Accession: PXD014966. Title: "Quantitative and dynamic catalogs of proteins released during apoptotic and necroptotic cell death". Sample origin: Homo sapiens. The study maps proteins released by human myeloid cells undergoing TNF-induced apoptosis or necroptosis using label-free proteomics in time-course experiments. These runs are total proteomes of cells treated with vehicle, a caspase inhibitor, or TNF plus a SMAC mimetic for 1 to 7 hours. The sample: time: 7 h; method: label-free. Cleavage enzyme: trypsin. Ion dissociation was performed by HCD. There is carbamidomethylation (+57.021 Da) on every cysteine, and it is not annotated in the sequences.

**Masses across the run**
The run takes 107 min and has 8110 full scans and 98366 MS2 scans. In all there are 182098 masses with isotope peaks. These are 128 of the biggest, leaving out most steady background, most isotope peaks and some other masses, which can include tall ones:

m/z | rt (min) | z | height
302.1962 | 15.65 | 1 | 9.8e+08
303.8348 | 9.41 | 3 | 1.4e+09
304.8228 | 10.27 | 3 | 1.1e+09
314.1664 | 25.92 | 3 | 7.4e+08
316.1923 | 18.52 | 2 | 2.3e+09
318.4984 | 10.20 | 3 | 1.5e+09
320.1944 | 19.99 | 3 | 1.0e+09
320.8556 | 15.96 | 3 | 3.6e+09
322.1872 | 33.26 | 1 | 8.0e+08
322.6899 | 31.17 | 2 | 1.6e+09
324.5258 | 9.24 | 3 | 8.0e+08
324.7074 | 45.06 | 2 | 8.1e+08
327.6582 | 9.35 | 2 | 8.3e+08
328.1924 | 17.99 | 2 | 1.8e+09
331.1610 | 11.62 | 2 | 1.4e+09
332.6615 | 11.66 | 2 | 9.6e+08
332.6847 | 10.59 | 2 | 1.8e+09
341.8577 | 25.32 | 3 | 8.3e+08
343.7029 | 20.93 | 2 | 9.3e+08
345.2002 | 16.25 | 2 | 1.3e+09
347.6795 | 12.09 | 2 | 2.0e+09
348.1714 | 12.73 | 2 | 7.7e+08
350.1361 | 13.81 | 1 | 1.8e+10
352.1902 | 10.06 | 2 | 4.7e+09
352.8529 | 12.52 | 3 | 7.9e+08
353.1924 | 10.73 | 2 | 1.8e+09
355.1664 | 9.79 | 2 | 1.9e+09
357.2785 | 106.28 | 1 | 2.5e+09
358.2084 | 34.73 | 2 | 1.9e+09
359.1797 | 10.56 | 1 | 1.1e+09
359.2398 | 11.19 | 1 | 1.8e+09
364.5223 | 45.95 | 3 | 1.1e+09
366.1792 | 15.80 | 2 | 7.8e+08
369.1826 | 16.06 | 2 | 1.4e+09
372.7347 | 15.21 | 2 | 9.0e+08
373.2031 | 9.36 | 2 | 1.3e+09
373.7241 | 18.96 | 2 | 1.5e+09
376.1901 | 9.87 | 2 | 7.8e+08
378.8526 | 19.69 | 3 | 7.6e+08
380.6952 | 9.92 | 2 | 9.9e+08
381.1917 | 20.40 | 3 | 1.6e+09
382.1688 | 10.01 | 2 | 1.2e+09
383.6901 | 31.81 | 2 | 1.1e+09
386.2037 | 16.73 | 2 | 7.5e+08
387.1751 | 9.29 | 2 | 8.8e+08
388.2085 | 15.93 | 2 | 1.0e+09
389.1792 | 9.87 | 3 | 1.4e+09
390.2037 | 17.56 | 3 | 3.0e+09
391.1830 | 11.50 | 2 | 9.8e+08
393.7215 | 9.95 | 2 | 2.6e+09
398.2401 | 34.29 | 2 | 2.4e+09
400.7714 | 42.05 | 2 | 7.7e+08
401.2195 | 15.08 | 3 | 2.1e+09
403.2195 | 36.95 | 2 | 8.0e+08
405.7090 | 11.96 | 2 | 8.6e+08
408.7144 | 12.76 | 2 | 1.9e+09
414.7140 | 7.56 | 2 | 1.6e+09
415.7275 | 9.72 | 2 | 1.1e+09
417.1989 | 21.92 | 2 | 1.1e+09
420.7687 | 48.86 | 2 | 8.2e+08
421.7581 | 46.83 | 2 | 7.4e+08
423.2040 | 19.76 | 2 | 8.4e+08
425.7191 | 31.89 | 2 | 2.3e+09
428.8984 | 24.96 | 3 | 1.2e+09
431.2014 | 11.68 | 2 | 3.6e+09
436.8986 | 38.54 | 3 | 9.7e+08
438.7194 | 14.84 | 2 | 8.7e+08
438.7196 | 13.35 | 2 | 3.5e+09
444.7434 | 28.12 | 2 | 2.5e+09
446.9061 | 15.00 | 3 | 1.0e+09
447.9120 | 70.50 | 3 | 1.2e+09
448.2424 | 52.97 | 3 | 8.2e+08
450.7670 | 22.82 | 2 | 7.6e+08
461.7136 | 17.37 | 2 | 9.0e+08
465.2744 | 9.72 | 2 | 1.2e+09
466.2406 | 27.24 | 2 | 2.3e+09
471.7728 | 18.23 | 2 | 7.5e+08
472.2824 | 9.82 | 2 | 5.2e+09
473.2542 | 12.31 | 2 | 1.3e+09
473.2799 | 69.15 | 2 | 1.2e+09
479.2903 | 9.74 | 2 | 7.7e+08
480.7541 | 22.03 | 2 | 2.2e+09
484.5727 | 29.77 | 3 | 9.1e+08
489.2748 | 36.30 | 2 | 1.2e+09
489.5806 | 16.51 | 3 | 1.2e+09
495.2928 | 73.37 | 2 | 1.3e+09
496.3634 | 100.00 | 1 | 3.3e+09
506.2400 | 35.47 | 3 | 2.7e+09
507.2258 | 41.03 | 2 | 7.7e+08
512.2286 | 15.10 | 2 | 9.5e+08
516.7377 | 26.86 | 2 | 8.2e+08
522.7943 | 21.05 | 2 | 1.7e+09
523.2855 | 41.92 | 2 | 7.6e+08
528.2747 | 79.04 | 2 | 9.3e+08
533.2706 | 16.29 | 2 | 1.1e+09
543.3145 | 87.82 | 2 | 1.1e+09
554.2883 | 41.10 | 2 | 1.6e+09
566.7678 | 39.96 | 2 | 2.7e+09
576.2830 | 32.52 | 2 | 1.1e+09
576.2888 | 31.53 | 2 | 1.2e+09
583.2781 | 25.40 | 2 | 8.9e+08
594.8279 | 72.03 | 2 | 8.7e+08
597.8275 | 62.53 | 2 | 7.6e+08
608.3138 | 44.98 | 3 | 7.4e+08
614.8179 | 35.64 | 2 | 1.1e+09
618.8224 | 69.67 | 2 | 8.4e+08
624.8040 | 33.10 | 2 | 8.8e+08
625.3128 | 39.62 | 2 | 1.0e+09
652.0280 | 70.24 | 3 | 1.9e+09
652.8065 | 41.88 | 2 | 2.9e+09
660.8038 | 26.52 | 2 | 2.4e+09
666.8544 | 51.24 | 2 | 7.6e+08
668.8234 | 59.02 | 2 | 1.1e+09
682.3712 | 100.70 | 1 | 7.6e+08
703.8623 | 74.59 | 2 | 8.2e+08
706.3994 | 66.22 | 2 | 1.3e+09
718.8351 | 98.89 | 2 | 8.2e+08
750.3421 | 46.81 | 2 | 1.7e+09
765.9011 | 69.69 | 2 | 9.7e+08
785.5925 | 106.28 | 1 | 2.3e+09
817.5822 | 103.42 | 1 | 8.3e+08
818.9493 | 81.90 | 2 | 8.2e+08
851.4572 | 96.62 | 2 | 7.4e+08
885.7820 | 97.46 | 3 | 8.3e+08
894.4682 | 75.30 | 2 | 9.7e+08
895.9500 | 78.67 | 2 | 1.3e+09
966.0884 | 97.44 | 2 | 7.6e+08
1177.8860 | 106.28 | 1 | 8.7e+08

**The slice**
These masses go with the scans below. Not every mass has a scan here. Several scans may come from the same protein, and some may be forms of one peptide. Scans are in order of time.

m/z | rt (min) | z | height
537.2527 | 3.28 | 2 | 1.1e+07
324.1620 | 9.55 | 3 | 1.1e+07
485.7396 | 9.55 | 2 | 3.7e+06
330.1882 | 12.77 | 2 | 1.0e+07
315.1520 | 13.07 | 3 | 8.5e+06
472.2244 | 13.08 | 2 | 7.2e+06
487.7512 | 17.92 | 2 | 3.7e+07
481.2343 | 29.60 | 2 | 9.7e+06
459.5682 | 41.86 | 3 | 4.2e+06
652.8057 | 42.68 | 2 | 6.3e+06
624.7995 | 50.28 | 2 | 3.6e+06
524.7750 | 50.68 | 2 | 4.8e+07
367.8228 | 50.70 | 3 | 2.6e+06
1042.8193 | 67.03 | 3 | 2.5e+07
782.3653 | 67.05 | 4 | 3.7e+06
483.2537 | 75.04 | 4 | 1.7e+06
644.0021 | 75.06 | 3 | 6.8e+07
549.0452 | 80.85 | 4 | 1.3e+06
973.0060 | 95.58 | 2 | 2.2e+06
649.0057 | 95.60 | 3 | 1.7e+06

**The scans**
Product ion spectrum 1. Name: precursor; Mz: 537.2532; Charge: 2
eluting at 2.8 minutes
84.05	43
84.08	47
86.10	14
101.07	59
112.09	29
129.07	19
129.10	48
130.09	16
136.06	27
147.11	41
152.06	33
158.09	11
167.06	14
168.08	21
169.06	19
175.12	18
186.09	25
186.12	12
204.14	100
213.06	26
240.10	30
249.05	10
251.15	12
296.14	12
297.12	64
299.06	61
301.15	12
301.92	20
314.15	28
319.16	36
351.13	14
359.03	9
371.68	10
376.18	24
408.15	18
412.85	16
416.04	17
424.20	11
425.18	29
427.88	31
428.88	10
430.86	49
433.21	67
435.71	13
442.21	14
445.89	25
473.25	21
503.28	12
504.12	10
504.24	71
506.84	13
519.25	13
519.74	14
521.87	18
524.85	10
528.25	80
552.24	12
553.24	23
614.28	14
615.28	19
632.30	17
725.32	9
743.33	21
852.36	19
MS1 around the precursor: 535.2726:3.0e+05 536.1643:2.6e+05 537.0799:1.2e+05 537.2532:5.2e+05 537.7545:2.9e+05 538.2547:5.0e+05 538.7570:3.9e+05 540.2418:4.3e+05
Fragment matches: 147.11 y1, 204.14 y2, 319.16 y3, 376.18 y4, 433.21 y5, 504.24 y6, 632.30 y7, 186.09 b2, 314.15 b3, 442.21 b4, 129.10 y1-H2O, 130.09 y1-NH3, 186.12 y2-H2O, 301.15 y3-H2O, 615.28 y7-NH3, 743.33 y8-NH3, 371.68 y8-H2O++, 435.71 y9-H2O++, 168.08 b2-H2O, 169.06 b2-NH3, 296.14 b3-H2O, 297.12 b3-NH3, 424.20 b4-H2O, 425.18 b4-NH3, 553.24 b5-NH3, 852.36 b9-H2O, 101.07 a1, 158.09 a2, 528.25 parent-H2O++, 129.07 int. AG, 84.05 imm Q-NH3, 84.08 imm K-NH3
Leading candidate: QGQQQAGGDGK
Match probability: 0.99

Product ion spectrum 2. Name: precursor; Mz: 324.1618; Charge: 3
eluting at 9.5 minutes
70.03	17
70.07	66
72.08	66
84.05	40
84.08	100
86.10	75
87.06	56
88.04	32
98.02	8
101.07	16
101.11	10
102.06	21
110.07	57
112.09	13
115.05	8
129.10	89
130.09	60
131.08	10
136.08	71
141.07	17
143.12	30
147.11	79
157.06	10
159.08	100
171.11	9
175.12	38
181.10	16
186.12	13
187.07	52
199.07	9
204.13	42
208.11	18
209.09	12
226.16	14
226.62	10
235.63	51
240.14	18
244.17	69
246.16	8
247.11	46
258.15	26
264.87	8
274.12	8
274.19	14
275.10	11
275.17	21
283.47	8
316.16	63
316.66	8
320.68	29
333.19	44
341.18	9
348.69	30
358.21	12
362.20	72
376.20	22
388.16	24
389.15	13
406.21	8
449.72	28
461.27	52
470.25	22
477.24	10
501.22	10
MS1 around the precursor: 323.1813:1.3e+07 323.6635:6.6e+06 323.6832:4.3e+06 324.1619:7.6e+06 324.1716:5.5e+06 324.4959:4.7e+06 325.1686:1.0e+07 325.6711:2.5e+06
Fragment matches: 175.12 y1, 246.16 y2, 333.19 y3, 470.25 y4, 235.63 y4++, 320.68 y6++, 316.16 y3-NH3, 226.62 y4-H2O++, 376.20 y7-H2O++, 87.06 a1, 84.05 imm E-H2O, 86.10 imm L/I, 102.06 imm E, 110.07 imm H, 112.09 imm R-NH3
Leading candidate: NSEGLHSAR
Match probability: 0.99

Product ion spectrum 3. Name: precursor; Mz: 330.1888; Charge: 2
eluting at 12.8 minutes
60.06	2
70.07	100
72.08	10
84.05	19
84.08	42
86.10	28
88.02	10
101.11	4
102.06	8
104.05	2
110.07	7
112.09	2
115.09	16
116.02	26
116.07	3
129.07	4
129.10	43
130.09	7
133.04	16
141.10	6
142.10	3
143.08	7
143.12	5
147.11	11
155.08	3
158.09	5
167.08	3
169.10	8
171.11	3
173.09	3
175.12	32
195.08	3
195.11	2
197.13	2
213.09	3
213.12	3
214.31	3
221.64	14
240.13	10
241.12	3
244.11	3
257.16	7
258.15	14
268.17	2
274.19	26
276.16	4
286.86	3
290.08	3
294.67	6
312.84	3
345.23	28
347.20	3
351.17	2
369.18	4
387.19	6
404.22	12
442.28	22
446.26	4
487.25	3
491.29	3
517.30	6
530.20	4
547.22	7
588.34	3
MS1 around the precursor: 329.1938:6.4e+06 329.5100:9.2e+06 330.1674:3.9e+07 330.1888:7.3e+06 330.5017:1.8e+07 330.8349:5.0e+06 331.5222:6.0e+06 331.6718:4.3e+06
Fragment matches: 147.11 y1, 276.16 y2, 446.26 y4, 517.30 y5, 588.34 y6, 294.67 y6++, 143.08 b2, 129.10 y1-H2O, 130.09 y1-NH3, 258.15 y2-H2O, 115.09 a2, 84.05 imm E-H2O, 84.08 imm K-NH3, 86.10 imm L/I, 101.11 imm K, 102.06 imm E
Leading candidate: AAAGIEK
Match probability: 0.98

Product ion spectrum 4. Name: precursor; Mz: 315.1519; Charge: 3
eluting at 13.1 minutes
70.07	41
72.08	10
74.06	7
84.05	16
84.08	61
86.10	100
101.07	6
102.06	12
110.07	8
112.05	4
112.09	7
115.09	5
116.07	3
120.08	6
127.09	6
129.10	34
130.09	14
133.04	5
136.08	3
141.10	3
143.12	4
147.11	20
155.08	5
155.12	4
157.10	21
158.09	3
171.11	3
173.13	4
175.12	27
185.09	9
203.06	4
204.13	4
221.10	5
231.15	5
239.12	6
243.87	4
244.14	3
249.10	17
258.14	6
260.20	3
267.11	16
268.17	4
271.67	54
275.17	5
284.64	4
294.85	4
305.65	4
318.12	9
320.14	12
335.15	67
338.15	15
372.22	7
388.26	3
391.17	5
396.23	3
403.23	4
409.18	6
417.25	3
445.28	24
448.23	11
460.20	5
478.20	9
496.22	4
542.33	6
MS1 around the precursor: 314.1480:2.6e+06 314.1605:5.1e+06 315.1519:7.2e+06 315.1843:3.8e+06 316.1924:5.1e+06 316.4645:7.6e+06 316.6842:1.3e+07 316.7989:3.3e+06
Fragment matches: 175.12 y1, 335.15 y2, 448.23 y3, 267.11 b2, 338.15 b3, 409.18 b4, 496.22 b5, 158.09 y1-NH3, 318.12 y2-NH3, 249.10 b2-H2O, 320.14 b3-H2O, 391.17 b4-H2O, 478.20 b5-H2O, 102.06 a1, 239.12 a2, 84.05 imm E-H2O, 86.10 imm L/I, 110.07 imm H, 112.09 imm R-NH3, 133.04 imm C(cam)
Leading candidate: EHAASLCR
Match probability: 0.99

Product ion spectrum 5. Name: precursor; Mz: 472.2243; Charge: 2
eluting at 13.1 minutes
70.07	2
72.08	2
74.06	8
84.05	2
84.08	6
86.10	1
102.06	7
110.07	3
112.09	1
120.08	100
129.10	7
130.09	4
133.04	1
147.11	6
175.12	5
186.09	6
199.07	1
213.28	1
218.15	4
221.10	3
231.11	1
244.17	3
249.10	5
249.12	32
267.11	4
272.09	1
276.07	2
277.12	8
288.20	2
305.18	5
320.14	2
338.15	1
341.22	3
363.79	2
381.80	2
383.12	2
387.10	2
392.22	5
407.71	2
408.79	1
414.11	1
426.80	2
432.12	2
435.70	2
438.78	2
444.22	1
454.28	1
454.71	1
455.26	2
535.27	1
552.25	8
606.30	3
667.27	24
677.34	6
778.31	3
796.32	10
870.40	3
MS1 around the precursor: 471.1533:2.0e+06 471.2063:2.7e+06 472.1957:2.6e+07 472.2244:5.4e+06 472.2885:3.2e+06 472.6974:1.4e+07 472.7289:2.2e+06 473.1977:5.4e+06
Same neutral mass as scan 4, in a different charge state and at about the same time. Shared peaks include scan 4's b2, b3 and y1.
Fragment matches: 175.12 y1, 535.27 y4, 606.30 y5, 677.34 y6, 407.71 y7++, 267.11 b2, 338.15 b3, 249.10 b2-H2O, 320.14 b3-H2O, 102.06 a1, 84.05 imm E-H2O, 86.10 imm L/I, 110.07 imm H, 112.09 imm R-NH3, 133.04 imm C(cam)
Leading candidate: EHAASLCR
Match probability: 0.90
Likely also present: FEDCSSAK, charge 2, m/z 472.20; its peaks: 147.11 y1, 218.15 y2, 277.12 b2, 305.18 y3, 392.22 y4, 552.25 y5, 667.27 y6, 796.32 y7

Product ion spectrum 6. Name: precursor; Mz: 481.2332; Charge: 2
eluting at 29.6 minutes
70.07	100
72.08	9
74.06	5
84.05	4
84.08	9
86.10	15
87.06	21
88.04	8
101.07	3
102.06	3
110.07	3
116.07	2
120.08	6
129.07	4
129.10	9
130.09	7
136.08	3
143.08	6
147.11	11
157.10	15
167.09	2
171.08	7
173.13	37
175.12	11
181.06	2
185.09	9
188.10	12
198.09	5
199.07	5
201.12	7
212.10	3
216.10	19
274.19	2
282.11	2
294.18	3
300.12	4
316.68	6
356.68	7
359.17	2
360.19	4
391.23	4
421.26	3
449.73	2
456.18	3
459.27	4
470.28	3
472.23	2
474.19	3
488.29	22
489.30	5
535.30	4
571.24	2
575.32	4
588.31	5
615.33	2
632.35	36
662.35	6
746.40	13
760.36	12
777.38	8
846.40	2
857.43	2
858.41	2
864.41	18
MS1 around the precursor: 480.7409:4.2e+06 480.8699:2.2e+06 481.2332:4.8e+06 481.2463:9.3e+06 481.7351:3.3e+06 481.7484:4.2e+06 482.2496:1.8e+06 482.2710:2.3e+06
Fragment matches: 147.11 y1, 294.18 y2, 391.23 y3, 488.29 y4, 575.32 y5, 662.35 y6, 777.38 y7, 864.41 y8, 185.09 b2, 300.12 b3, 474.19 b5, 571.24 b6, 129.10 y1-H2O, 130.09 y1-NH3, 470.28 y4-H2O, 846.40 y8-H2O, 282.11 b3-H2O, 456.18 b5-H2O, 157.10 a2, 472.23 parent-H2O++, 70.07 imm P, 84.08 imm K-NH3, 88.04 imm D, 120.08 imm F
Leading candidate: PSDSSPPFK
Match probability: 0.99

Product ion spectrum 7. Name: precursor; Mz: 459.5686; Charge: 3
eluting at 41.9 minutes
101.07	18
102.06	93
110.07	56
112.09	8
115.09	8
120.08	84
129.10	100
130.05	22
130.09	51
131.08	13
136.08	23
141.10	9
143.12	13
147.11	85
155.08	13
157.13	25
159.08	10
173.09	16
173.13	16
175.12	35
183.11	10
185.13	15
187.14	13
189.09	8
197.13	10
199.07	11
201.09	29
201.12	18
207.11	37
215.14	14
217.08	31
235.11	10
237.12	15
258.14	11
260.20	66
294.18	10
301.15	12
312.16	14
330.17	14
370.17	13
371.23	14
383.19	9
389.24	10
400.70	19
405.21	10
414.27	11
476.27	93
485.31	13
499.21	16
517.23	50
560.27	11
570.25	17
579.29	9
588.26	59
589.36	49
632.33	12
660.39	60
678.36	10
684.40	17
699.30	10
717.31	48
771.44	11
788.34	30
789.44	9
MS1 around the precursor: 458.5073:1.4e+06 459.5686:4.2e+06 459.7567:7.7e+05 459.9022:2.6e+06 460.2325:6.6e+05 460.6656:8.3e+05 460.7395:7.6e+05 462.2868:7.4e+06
Fragment matches: 147.11 y1, 260.20 y2, 389.24 y3, 476.27 y4, 589.36 y5, 660.39 y6, 789.44 y7, 301.15 b3, 517.23 b5, 588.26 b6, 717.31 b7, 788.34 b8, 129.10 y1-H2O, 130.09 y1-NH3, 371.23 y3-H2O, 370.17 b4-H2O, 499.21 b5-H2O, 570.25 b6-H2O, 699.30 b7-H2O, 560.27 a6, 157.13 int. AL-CO, 173.09 int. EA-CO, 173.13 int. LS-CO, 183.11 int. LS-H2O, 185.13 int. AL, 189.09 int. SE-CO, 199.07 int. SE-H2O, 201.09 int. EA, 201.12 int. LS, 217.08 int. SE, 312.16 int. LSE-H2O, 330.17 int. LSE, 102.06 imm E
Leading candidate: KGDSEAEALSEIK
Match probability: 0.99

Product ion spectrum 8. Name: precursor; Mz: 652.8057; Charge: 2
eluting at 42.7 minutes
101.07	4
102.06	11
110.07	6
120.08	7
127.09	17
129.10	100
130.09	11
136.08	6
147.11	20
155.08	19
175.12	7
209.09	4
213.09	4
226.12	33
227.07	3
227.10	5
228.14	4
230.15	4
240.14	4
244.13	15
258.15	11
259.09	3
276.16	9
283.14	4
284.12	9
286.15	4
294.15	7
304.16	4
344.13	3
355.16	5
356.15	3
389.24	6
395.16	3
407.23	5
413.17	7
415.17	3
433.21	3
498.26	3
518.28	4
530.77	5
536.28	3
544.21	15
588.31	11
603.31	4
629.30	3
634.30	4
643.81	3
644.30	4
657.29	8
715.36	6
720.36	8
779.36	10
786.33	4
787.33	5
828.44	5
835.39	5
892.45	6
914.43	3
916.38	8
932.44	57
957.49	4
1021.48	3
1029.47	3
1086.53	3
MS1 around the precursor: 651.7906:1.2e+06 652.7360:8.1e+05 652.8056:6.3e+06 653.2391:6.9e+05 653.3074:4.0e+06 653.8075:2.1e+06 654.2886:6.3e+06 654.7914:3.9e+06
Fragment matches: 147.11 y1, 294.15 y2, 407.23 y3, 536.28 y4, 779.36 y6, 892.45 y7, 1021.48 y8, 155.08 b2, 284.12 b3, 413.17 b4, 129.10 y1-H2O, 130.09 y1-NH3, 230.15 y2-CH4SO, 715.36 y6-CH4SO, 828.44 y7-CH4SO, 957.49 y8-CH4SO, 1086.53 y9-CH4SO, 395.16 b4-H2O, 127.09 a2, 643.81 parent-H2O++, 644.30 parent-NH3++, 356.15 int. PEE, 102.06 imm E
Leading candidate: GPEEINEELM(+15.99)K
Match probability: 0.99

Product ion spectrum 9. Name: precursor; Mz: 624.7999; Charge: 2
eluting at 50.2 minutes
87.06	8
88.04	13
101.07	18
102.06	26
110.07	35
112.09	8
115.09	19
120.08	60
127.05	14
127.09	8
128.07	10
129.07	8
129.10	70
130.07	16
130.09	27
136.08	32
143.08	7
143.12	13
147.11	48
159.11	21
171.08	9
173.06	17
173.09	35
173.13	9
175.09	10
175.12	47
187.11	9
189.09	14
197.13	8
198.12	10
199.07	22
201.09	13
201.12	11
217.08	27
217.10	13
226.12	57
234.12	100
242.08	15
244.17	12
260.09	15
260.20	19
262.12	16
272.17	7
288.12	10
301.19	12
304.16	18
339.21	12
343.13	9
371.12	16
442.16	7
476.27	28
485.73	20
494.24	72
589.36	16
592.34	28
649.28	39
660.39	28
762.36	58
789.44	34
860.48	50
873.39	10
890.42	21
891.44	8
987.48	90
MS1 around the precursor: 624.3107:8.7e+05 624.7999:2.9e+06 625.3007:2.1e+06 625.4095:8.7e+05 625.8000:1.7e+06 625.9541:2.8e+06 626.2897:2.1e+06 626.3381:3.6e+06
Relative to scan 7, the neutral mass is about 128.10 Da lighter. Shared peaks include scan 7's y1, y2, y4, y5, y6 and y7. Moved by the same mass: that scan's b3 to 173.06 (b2 here).
Fragment matches: 147.11 y1, 260.20 y2, 476.27 y4, 589.36 y5, 660.39 y6, 789.44 y7, 860.48 y8, 173.06 b2, 260.09 b3, 129.10 y1-H2O, 130.09 y1-NH3, 242.08 b3-H2O, 371.12 b4-H2O, 442.16 b5-H2O, 288.12 int. SEA, 88.04 imm D, 102.06 imm E
Leading candidate: GDSEAEALSEIK
Match probability: 0.99

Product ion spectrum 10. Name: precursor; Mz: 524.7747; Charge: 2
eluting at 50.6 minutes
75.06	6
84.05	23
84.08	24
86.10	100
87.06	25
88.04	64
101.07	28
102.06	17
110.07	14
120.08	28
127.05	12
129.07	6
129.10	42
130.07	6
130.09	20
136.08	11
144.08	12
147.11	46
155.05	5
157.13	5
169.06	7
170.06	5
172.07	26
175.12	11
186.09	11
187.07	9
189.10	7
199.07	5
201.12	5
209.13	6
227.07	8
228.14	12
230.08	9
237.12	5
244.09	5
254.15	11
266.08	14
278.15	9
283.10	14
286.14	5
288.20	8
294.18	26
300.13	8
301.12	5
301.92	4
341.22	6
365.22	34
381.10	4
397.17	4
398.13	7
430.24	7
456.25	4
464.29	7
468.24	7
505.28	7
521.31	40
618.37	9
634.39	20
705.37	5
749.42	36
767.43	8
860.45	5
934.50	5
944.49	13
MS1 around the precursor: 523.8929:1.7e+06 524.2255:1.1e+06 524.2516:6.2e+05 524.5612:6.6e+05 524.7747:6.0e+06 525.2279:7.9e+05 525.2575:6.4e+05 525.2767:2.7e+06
Fragment matches: 147.11 y1, 294.18 y2, 365.22 y3, 464.29 y4, 521.31 y5, 634.39 y6, 749.42 y7, 934.50 y9, 172.07 b2, 300.13 b3, 129.10 y1-H2O, 130.09 y1-NH3, 860.45 y8-NH3, 430.24 y8-H2O++, 155.05 b2-NH3, 283.10 b3-NH3, 398.13 b4-NH3, 87.06 a1, 144.08 a2, 186.09 int. GQ, 228.14 int. GVA, 244.09 int. QD, 286.14 int. DLG, 301.12 int. GQD, 341.22 int. LGVA, 84.05 imm Q-NH3, 84.08 imm K-NH3, 86.10 imm L/I, 88.04 imm D, 101.07 imm Q, 120.08 imm F
Leading candidate: NGQDLGVAFK
Match probability: 0.99

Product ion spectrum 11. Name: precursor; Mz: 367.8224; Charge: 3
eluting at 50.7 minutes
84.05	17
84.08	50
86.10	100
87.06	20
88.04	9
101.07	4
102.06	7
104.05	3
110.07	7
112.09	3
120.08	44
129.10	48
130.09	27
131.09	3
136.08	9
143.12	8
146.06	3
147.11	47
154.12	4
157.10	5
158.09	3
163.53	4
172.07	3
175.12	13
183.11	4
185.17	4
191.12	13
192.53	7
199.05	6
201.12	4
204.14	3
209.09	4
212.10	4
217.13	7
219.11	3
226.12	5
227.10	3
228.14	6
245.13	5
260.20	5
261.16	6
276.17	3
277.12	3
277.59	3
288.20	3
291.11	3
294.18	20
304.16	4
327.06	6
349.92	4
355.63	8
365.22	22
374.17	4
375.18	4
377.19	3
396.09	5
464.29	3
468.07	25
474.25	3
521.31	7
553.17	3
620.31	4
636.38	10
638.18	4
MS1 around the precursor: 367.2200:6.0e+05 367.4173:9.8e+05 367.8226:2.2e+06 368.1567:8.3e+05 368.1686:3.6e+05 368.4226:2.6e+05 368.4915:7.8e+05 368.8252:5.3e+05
Relative to scan 10, the neutral mass is about 52.91 Da heavier. Shared peaks include that scan's b2, y1, y2, y3, y4 and y5.
Fragment matches: 147.11 y1, 294.18 y2, 365.22 y3, 183.11 y3++, 464.29 y4, 521.31 y5, 261.16 y5++, 172.07 b2, 468.07 b4, 638.18 b6, 129.10 y1-H2O, 130.09 y1-NH3, 276.17 y2-H2O, 87.06 a1, 157.10 int. GV, 191.12 int. AF-CO, 219.11 int. AF, 228.14 int. GVA, 84.05 imm Q-NH3, 84.08 imm K-NH3, 86.10 imm L/I, 101.07 imm Q, 120.08 imm F
Leading candidate: NGQDLGVAFK plus an iron(III) ion in place of three protons (+52.911 Da), site not determined
Match probability: 0.90

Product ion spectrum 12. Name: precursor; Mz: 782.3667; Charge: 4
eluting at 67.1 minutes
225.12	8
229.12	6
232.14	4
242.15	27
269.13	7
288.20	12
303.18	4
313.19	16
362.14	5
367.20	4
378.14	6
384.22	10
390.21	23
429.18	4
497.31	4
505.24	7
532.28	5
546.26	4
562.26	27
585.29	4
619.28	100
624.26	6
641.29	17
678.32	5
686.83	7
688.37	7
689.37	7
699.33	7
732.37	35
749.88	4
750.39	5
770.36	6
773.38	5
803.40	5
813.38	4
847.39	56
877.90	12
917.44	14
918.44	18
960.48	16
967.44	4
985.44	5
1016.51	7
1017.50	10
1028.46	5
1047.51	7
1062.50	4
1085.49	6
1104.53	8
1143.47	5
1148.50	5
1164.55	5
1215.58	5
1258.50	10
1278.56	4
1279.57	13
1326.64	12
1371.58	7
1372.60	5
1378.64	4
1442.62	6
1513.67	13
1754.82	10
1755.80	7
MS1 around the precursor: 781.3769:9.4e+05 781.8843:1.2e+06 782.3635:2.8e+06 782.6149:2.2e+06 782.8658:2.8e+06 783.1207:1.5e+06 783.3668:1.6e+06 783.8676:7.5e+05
Fragment matches: 232.14 y2, 303.18 y3, 390.21 y4, 505.24 y5, 562.26 y6, 619.28 y7, 732.37 y8, 847.39 y9, 960.48 y10, 1047.51 y11, 1104.53 y12, 686.83 y15++, 242.15 b2, 313.19 b3, 384.22 b4, 497.31 b5, 985.44 b9, 1326.64 b13, 877.90 b17++, 678.32 y15-NH3++, 1062.50 y23-H2O++, 225.12 b2-NH3, 367.20 b4-NH3, 967.44 b9-H2O, 917.44 b18-H2O++, 229.12 int. LD, 269.13 int. PGN, 429.18 int. PAME
Leading candidate: LQAALDDEEAGGRPAMEPGNGSLDLGGDSAGR
Match probability: 0.99

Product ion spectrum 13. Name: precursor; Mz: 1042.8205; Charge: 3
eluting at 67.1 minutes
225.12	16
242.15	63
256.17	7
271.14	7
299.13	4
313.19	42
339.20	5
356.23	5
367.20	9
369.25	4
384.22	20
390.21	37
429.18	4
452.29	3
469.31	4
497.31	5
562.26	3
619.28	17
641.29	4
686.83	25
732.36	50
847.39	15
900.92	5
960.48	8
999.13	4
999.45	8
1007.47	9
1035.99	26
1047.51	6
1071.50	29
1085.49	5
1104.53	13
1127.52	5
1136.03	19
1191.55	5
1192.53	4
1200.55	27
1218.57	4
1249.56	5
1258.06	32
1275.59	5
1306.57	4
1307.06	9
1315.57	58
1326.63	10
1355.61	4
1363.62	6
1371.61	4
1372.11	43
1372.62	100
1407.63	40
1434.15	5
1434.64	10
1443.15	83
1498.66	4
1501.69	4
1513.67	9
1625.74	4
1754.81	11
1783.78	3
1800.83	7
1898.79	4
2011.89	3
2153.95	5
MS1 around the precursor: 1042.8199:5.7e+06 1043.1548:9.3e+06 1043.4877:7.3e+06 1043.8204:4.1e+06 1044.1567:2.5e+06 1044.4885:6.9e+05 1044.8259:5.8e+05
The same neutral mass as scan 12, at another charge and at about the same time. Recurring here: that scan's y6, y7, y8, y9, y10, y11, y12 and y15++.
Fragment matches: 390.21 y4, 562.26 y6, 619.28 y7, 732.36 y8, 847.39 y9, 960.48 y10, 1047.51 y11, 1104.53 y12, 1218.57 y13, 1275.59 y14, 686.83 y15++, 1501.69 y16, 1800.83 y19, 900.92 y19++, 1007.47 y21++, 1035.99 y22++, 1071.50 y23++, 1136.03 y24++, 1200.55 y25++, 1258.06 y26++, 1315.57 y27++, 1372.11 y28++, 1407.63 y29++, 1443.15 y30++, 242.15 b2, 313.19 b3, 384.22 b4, 497.31 b5, 1326.63 b13, 1754.81 b17, 1355.61 y15-NH3, 1783.78 y19-NH3, 1127.52 y24-NH3++, 1191.55 y25-H2O++, 1249.56 y26-NH3++, 1306.57 y27-H2O++, 1307.06 y27-NH3++, 1434.15 y30-H2O++, 1434.64 y30-NH3++, 1498.66 y31-NH3++, 225.12 b2-NH3, 367.20 b4-NH3, 356.23 a4, 469.31 a5, 256.17 int. AAL, 271.14 int. QAA, 429.18 int. PAME, 1372.62 y28++ isotope
Leading candidate: LQAALDDEEAGGRPAMEPGNGSLDLGGDSAGR
Match probability: 0.99

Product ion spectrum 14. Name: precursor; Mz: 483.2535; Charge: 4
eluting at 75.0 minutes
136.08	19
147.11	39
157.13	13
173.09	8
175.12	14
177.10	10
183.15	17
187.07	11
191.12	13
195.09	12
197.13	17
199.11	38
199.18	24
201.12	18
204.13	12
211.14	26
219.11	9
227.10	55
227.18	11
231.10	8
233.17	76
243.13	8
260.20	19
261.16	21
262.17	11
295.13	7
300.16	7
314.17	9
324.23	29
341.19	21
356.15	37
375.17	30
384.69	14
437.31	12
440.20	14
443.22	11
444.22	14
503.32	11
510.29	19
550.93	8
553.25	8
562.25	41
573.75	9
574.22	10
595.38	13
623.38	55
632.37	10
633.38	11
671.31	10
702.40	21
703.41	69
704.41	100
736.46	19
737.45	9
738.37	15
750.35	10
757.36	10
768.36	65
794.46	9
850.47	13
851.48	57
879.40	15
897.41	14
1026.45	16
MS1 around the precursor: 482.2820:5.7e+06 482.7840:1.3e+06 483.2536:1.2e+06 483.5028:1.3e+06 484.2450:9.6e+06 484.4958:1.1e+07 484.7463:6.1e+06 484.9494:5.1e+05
Fragment matches: 147.11 y1, 204.13 y2, 341.19 y3, 671.31 y6, 768.36 y7, 384.69 y7++, 897.41 y8, 1026.45 y9, 562.25 y10++, 375.17 y10+++, 211.14 b2, 324.23 b3, 437.31 b4, 623.38 b6, 736.46 b7, 750.35 y7-H2O, 879.40 y8-H2O, 440.20 y8-H2O++, 553.25 y10-H2O++, 183.15 a2, 595.38 a6, 300.16 int. IGE, 314.17 int. ELA, 356.15 int. PEE
Leading candidate: PLLIGELAPEEPSQDHGK
Match probability: 0.99

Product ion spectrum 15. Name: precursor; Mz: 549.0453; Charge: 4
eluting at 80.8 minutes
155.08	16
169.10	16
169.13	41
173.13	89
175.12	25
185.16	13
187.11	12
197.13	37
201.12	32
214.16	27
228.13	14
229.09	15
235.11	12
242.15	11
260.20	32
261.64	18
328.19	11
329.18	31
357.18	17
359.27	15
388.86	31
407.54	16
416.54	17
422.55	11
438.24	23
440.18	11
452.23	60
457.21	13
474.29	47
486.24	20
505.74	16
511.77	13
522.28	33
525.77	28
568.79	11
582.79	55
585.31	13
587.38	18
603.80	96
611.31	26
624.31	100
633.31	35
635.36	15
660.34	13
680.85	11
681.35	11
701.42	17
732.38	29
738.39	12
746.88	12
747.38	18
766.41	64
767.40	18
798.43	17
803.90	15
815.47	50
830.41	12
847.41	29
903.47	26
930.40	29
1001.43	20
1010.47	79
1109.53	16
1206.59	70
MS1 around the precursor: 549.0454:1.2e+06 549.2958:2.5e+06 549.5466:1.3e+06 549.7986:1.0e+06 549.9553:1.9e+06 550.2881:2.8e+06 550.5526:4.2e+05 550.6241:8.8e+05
Fragment matches: 260.20 y2, 359.27 y3, 474.29 y4, 587.38 y5, 701.42 y6, 815.47 y7, 522.28 b4, 261.64 b4++, 635.36 b5, 766.41 b6, 903.47 b7, 452.23 b7++, 525.77 b8++, 582.79 b9++, 388.86 b9+++, 633.31 b10++, 422.55 b10+++, 746.88 b12++, 803.90 b13++, 798.43 y7-NH3, 624.31 b10-H2O++, 680.85 b11-H2O++, 681.35 b11-NH3++, 228.13 int. LN, 229.09 int. NN, 328.19 int. IDV, 457.21 int. NNID, 747.38 b12++ isotope
Leading candidate: RLHDLMHFNTLNNIDVIK
Match probability: 0.99
Likely also present: TVQIPVYDFVSHSR, charge 3, m/z 549.95; its peaks: 175.12 y1, 201.12 b2, 329.18 b3, 486.24 y4, 585.31 y5, 732.38 y6, 847.41 y7, 1010.47 y8, 1206.59 y10

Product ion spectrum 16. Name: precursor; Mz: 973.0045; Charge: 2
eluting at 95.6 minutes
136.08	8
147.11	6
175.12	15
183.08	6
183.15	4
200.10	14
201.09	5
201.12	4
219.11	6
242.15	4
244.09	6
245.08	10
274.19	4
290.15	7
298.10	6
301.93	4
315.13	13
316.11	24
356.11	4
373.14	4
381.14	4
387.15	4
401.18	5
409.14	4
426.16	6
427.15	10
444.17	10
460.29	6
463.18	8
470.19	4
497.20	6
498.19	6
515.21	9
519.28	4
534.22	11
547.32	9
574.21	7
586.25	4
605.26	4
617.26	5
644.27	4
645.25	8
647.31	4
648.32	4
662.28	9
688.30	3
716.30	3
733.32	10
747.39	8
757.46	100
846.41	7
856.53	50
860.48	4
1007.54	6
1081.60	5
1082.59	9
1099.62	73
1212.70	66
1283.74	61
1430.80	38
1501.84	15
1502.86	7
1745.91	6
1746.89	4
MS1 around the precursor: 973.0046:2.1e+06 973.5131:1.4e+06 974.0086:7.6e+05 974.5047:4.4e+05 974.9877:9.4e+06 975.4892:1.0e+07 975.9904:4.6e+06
Fragment matches: 175.12 y1, 274.19 y2, 460.29 y4, 547.32 y5, 757.46 y7, 856.53 y8, 1099.62 y10, 1212.70 y11, 1283.74 y12, 1430.80 y13, 1501.84 y14, 1745.91 y16, 200.10 b2, 315.13 b3, 444.17 b4, 515.21 b5, 662.28 b6, 733.32 b7, 846.41 b8, 1081.60 y10-H2O, 1082.59 y10-NH3, 183.08 b2-NH3, 298.10 b3-NH3, 426.16 b4-H2O, 427.15 b4-NH3, 497.20 b5-H2O, 498.19 b5-NH3, 644.27 b6-H2O, 645.25 b6-NH3, 201.09 int. EA, 201.12 int. LS, 219.11 int. AF, 242.15 int. LQ, 244.09 int. QD, 245.08 int. DE, 290.15 int. AFA, 316.11 int. DEA, 373.14 int. QDE, 463.18 int. DEAF
Leading candidate: AQDEAFALQDVPLSSVVR
Match probability: 0.99

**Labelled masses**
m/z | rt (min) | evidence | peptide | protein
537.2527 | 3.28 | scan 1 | QGQQQAGGDGK | a variant or close relative of HNRNPU
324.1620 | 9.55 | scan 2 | NSEGLHSAR | PLA2G4A
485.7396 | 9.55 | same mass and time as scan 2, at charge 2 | NSEGLHSAR | PLA2G4A
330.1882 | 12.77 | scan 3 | AAAGIEK | MRPL11
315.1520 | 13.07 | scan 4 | EHAASLCR | COMMD4
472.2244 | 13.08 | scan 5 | EHAASLCR | COMMD4
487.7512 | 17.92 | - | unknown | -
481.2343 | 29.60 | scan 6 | PSDSSPPFK | PLA2G4A
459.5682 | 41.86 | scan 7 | KGDSEAEALSEIK | FKBP15
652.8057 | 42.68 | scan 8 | GPEEINEELM(+15.99)K | PLA2G4A
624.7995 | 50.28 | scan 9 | GDSEAEALSEIK | FKBP15
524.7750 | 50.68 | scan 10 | NGQDLGVAFK | HNRNPU
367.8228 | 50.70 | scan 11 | NGQDLGVAFK + an iron(III) ion in place of three protons (+52.911 Da) (site open) | HNRNPU
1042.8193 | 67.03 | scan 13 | LQAALDDEEAGGRPAMEPGNGSLDLGGDSAGR | HNRNPU
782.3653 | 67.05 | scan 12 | LQAALDDEEAGGRPAMEPGNGSLDLGGDSAGR | HNRNPU
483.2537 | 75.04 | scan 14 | PLLIGELAPEEPSQDHGK | FADS2
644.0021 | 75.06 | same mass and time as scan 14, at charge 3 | PLLIGELAPEEPSQDHGK | FADS2
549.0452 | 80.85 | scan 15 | RLHDLMHFNTLNNIDVIK | PLA2G4A
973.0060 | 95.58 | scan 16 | AQDEAFALQDVPLSSVVR | MRPL11
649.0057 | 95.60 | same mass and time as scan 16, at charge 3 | AQDEAFALQDVPLSSVVR | MRPL11

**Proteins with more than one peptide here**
- Scans 1, 10, 11, 12 and 13: 3 peptides of Heterogeneous nuclear ribonucleoprotein U (HNRNPU, Q00839) or of its close relatives.
- Scans 2, 6, 8 and 15: 4 peptides of Cytosolic phospholipase A2 (PLA2G4A, P47712). These scans cover residues 177-185, 247-257, 580-588 and 692-709 of its 749 residues.
- Scans 3 and 16: 2 peptides of Large ribosomal subunit protein uL11m (MRPL11, Q9Y3B7). These scans cover residues 93-99 and 125-142 of its 192 residues.
- Scans 7 and 9: 2 peptides of FK506-binding protein 15 (FKBP15, Q5T1M5). These scans cover residues 1009-1021 of its 1219 residues.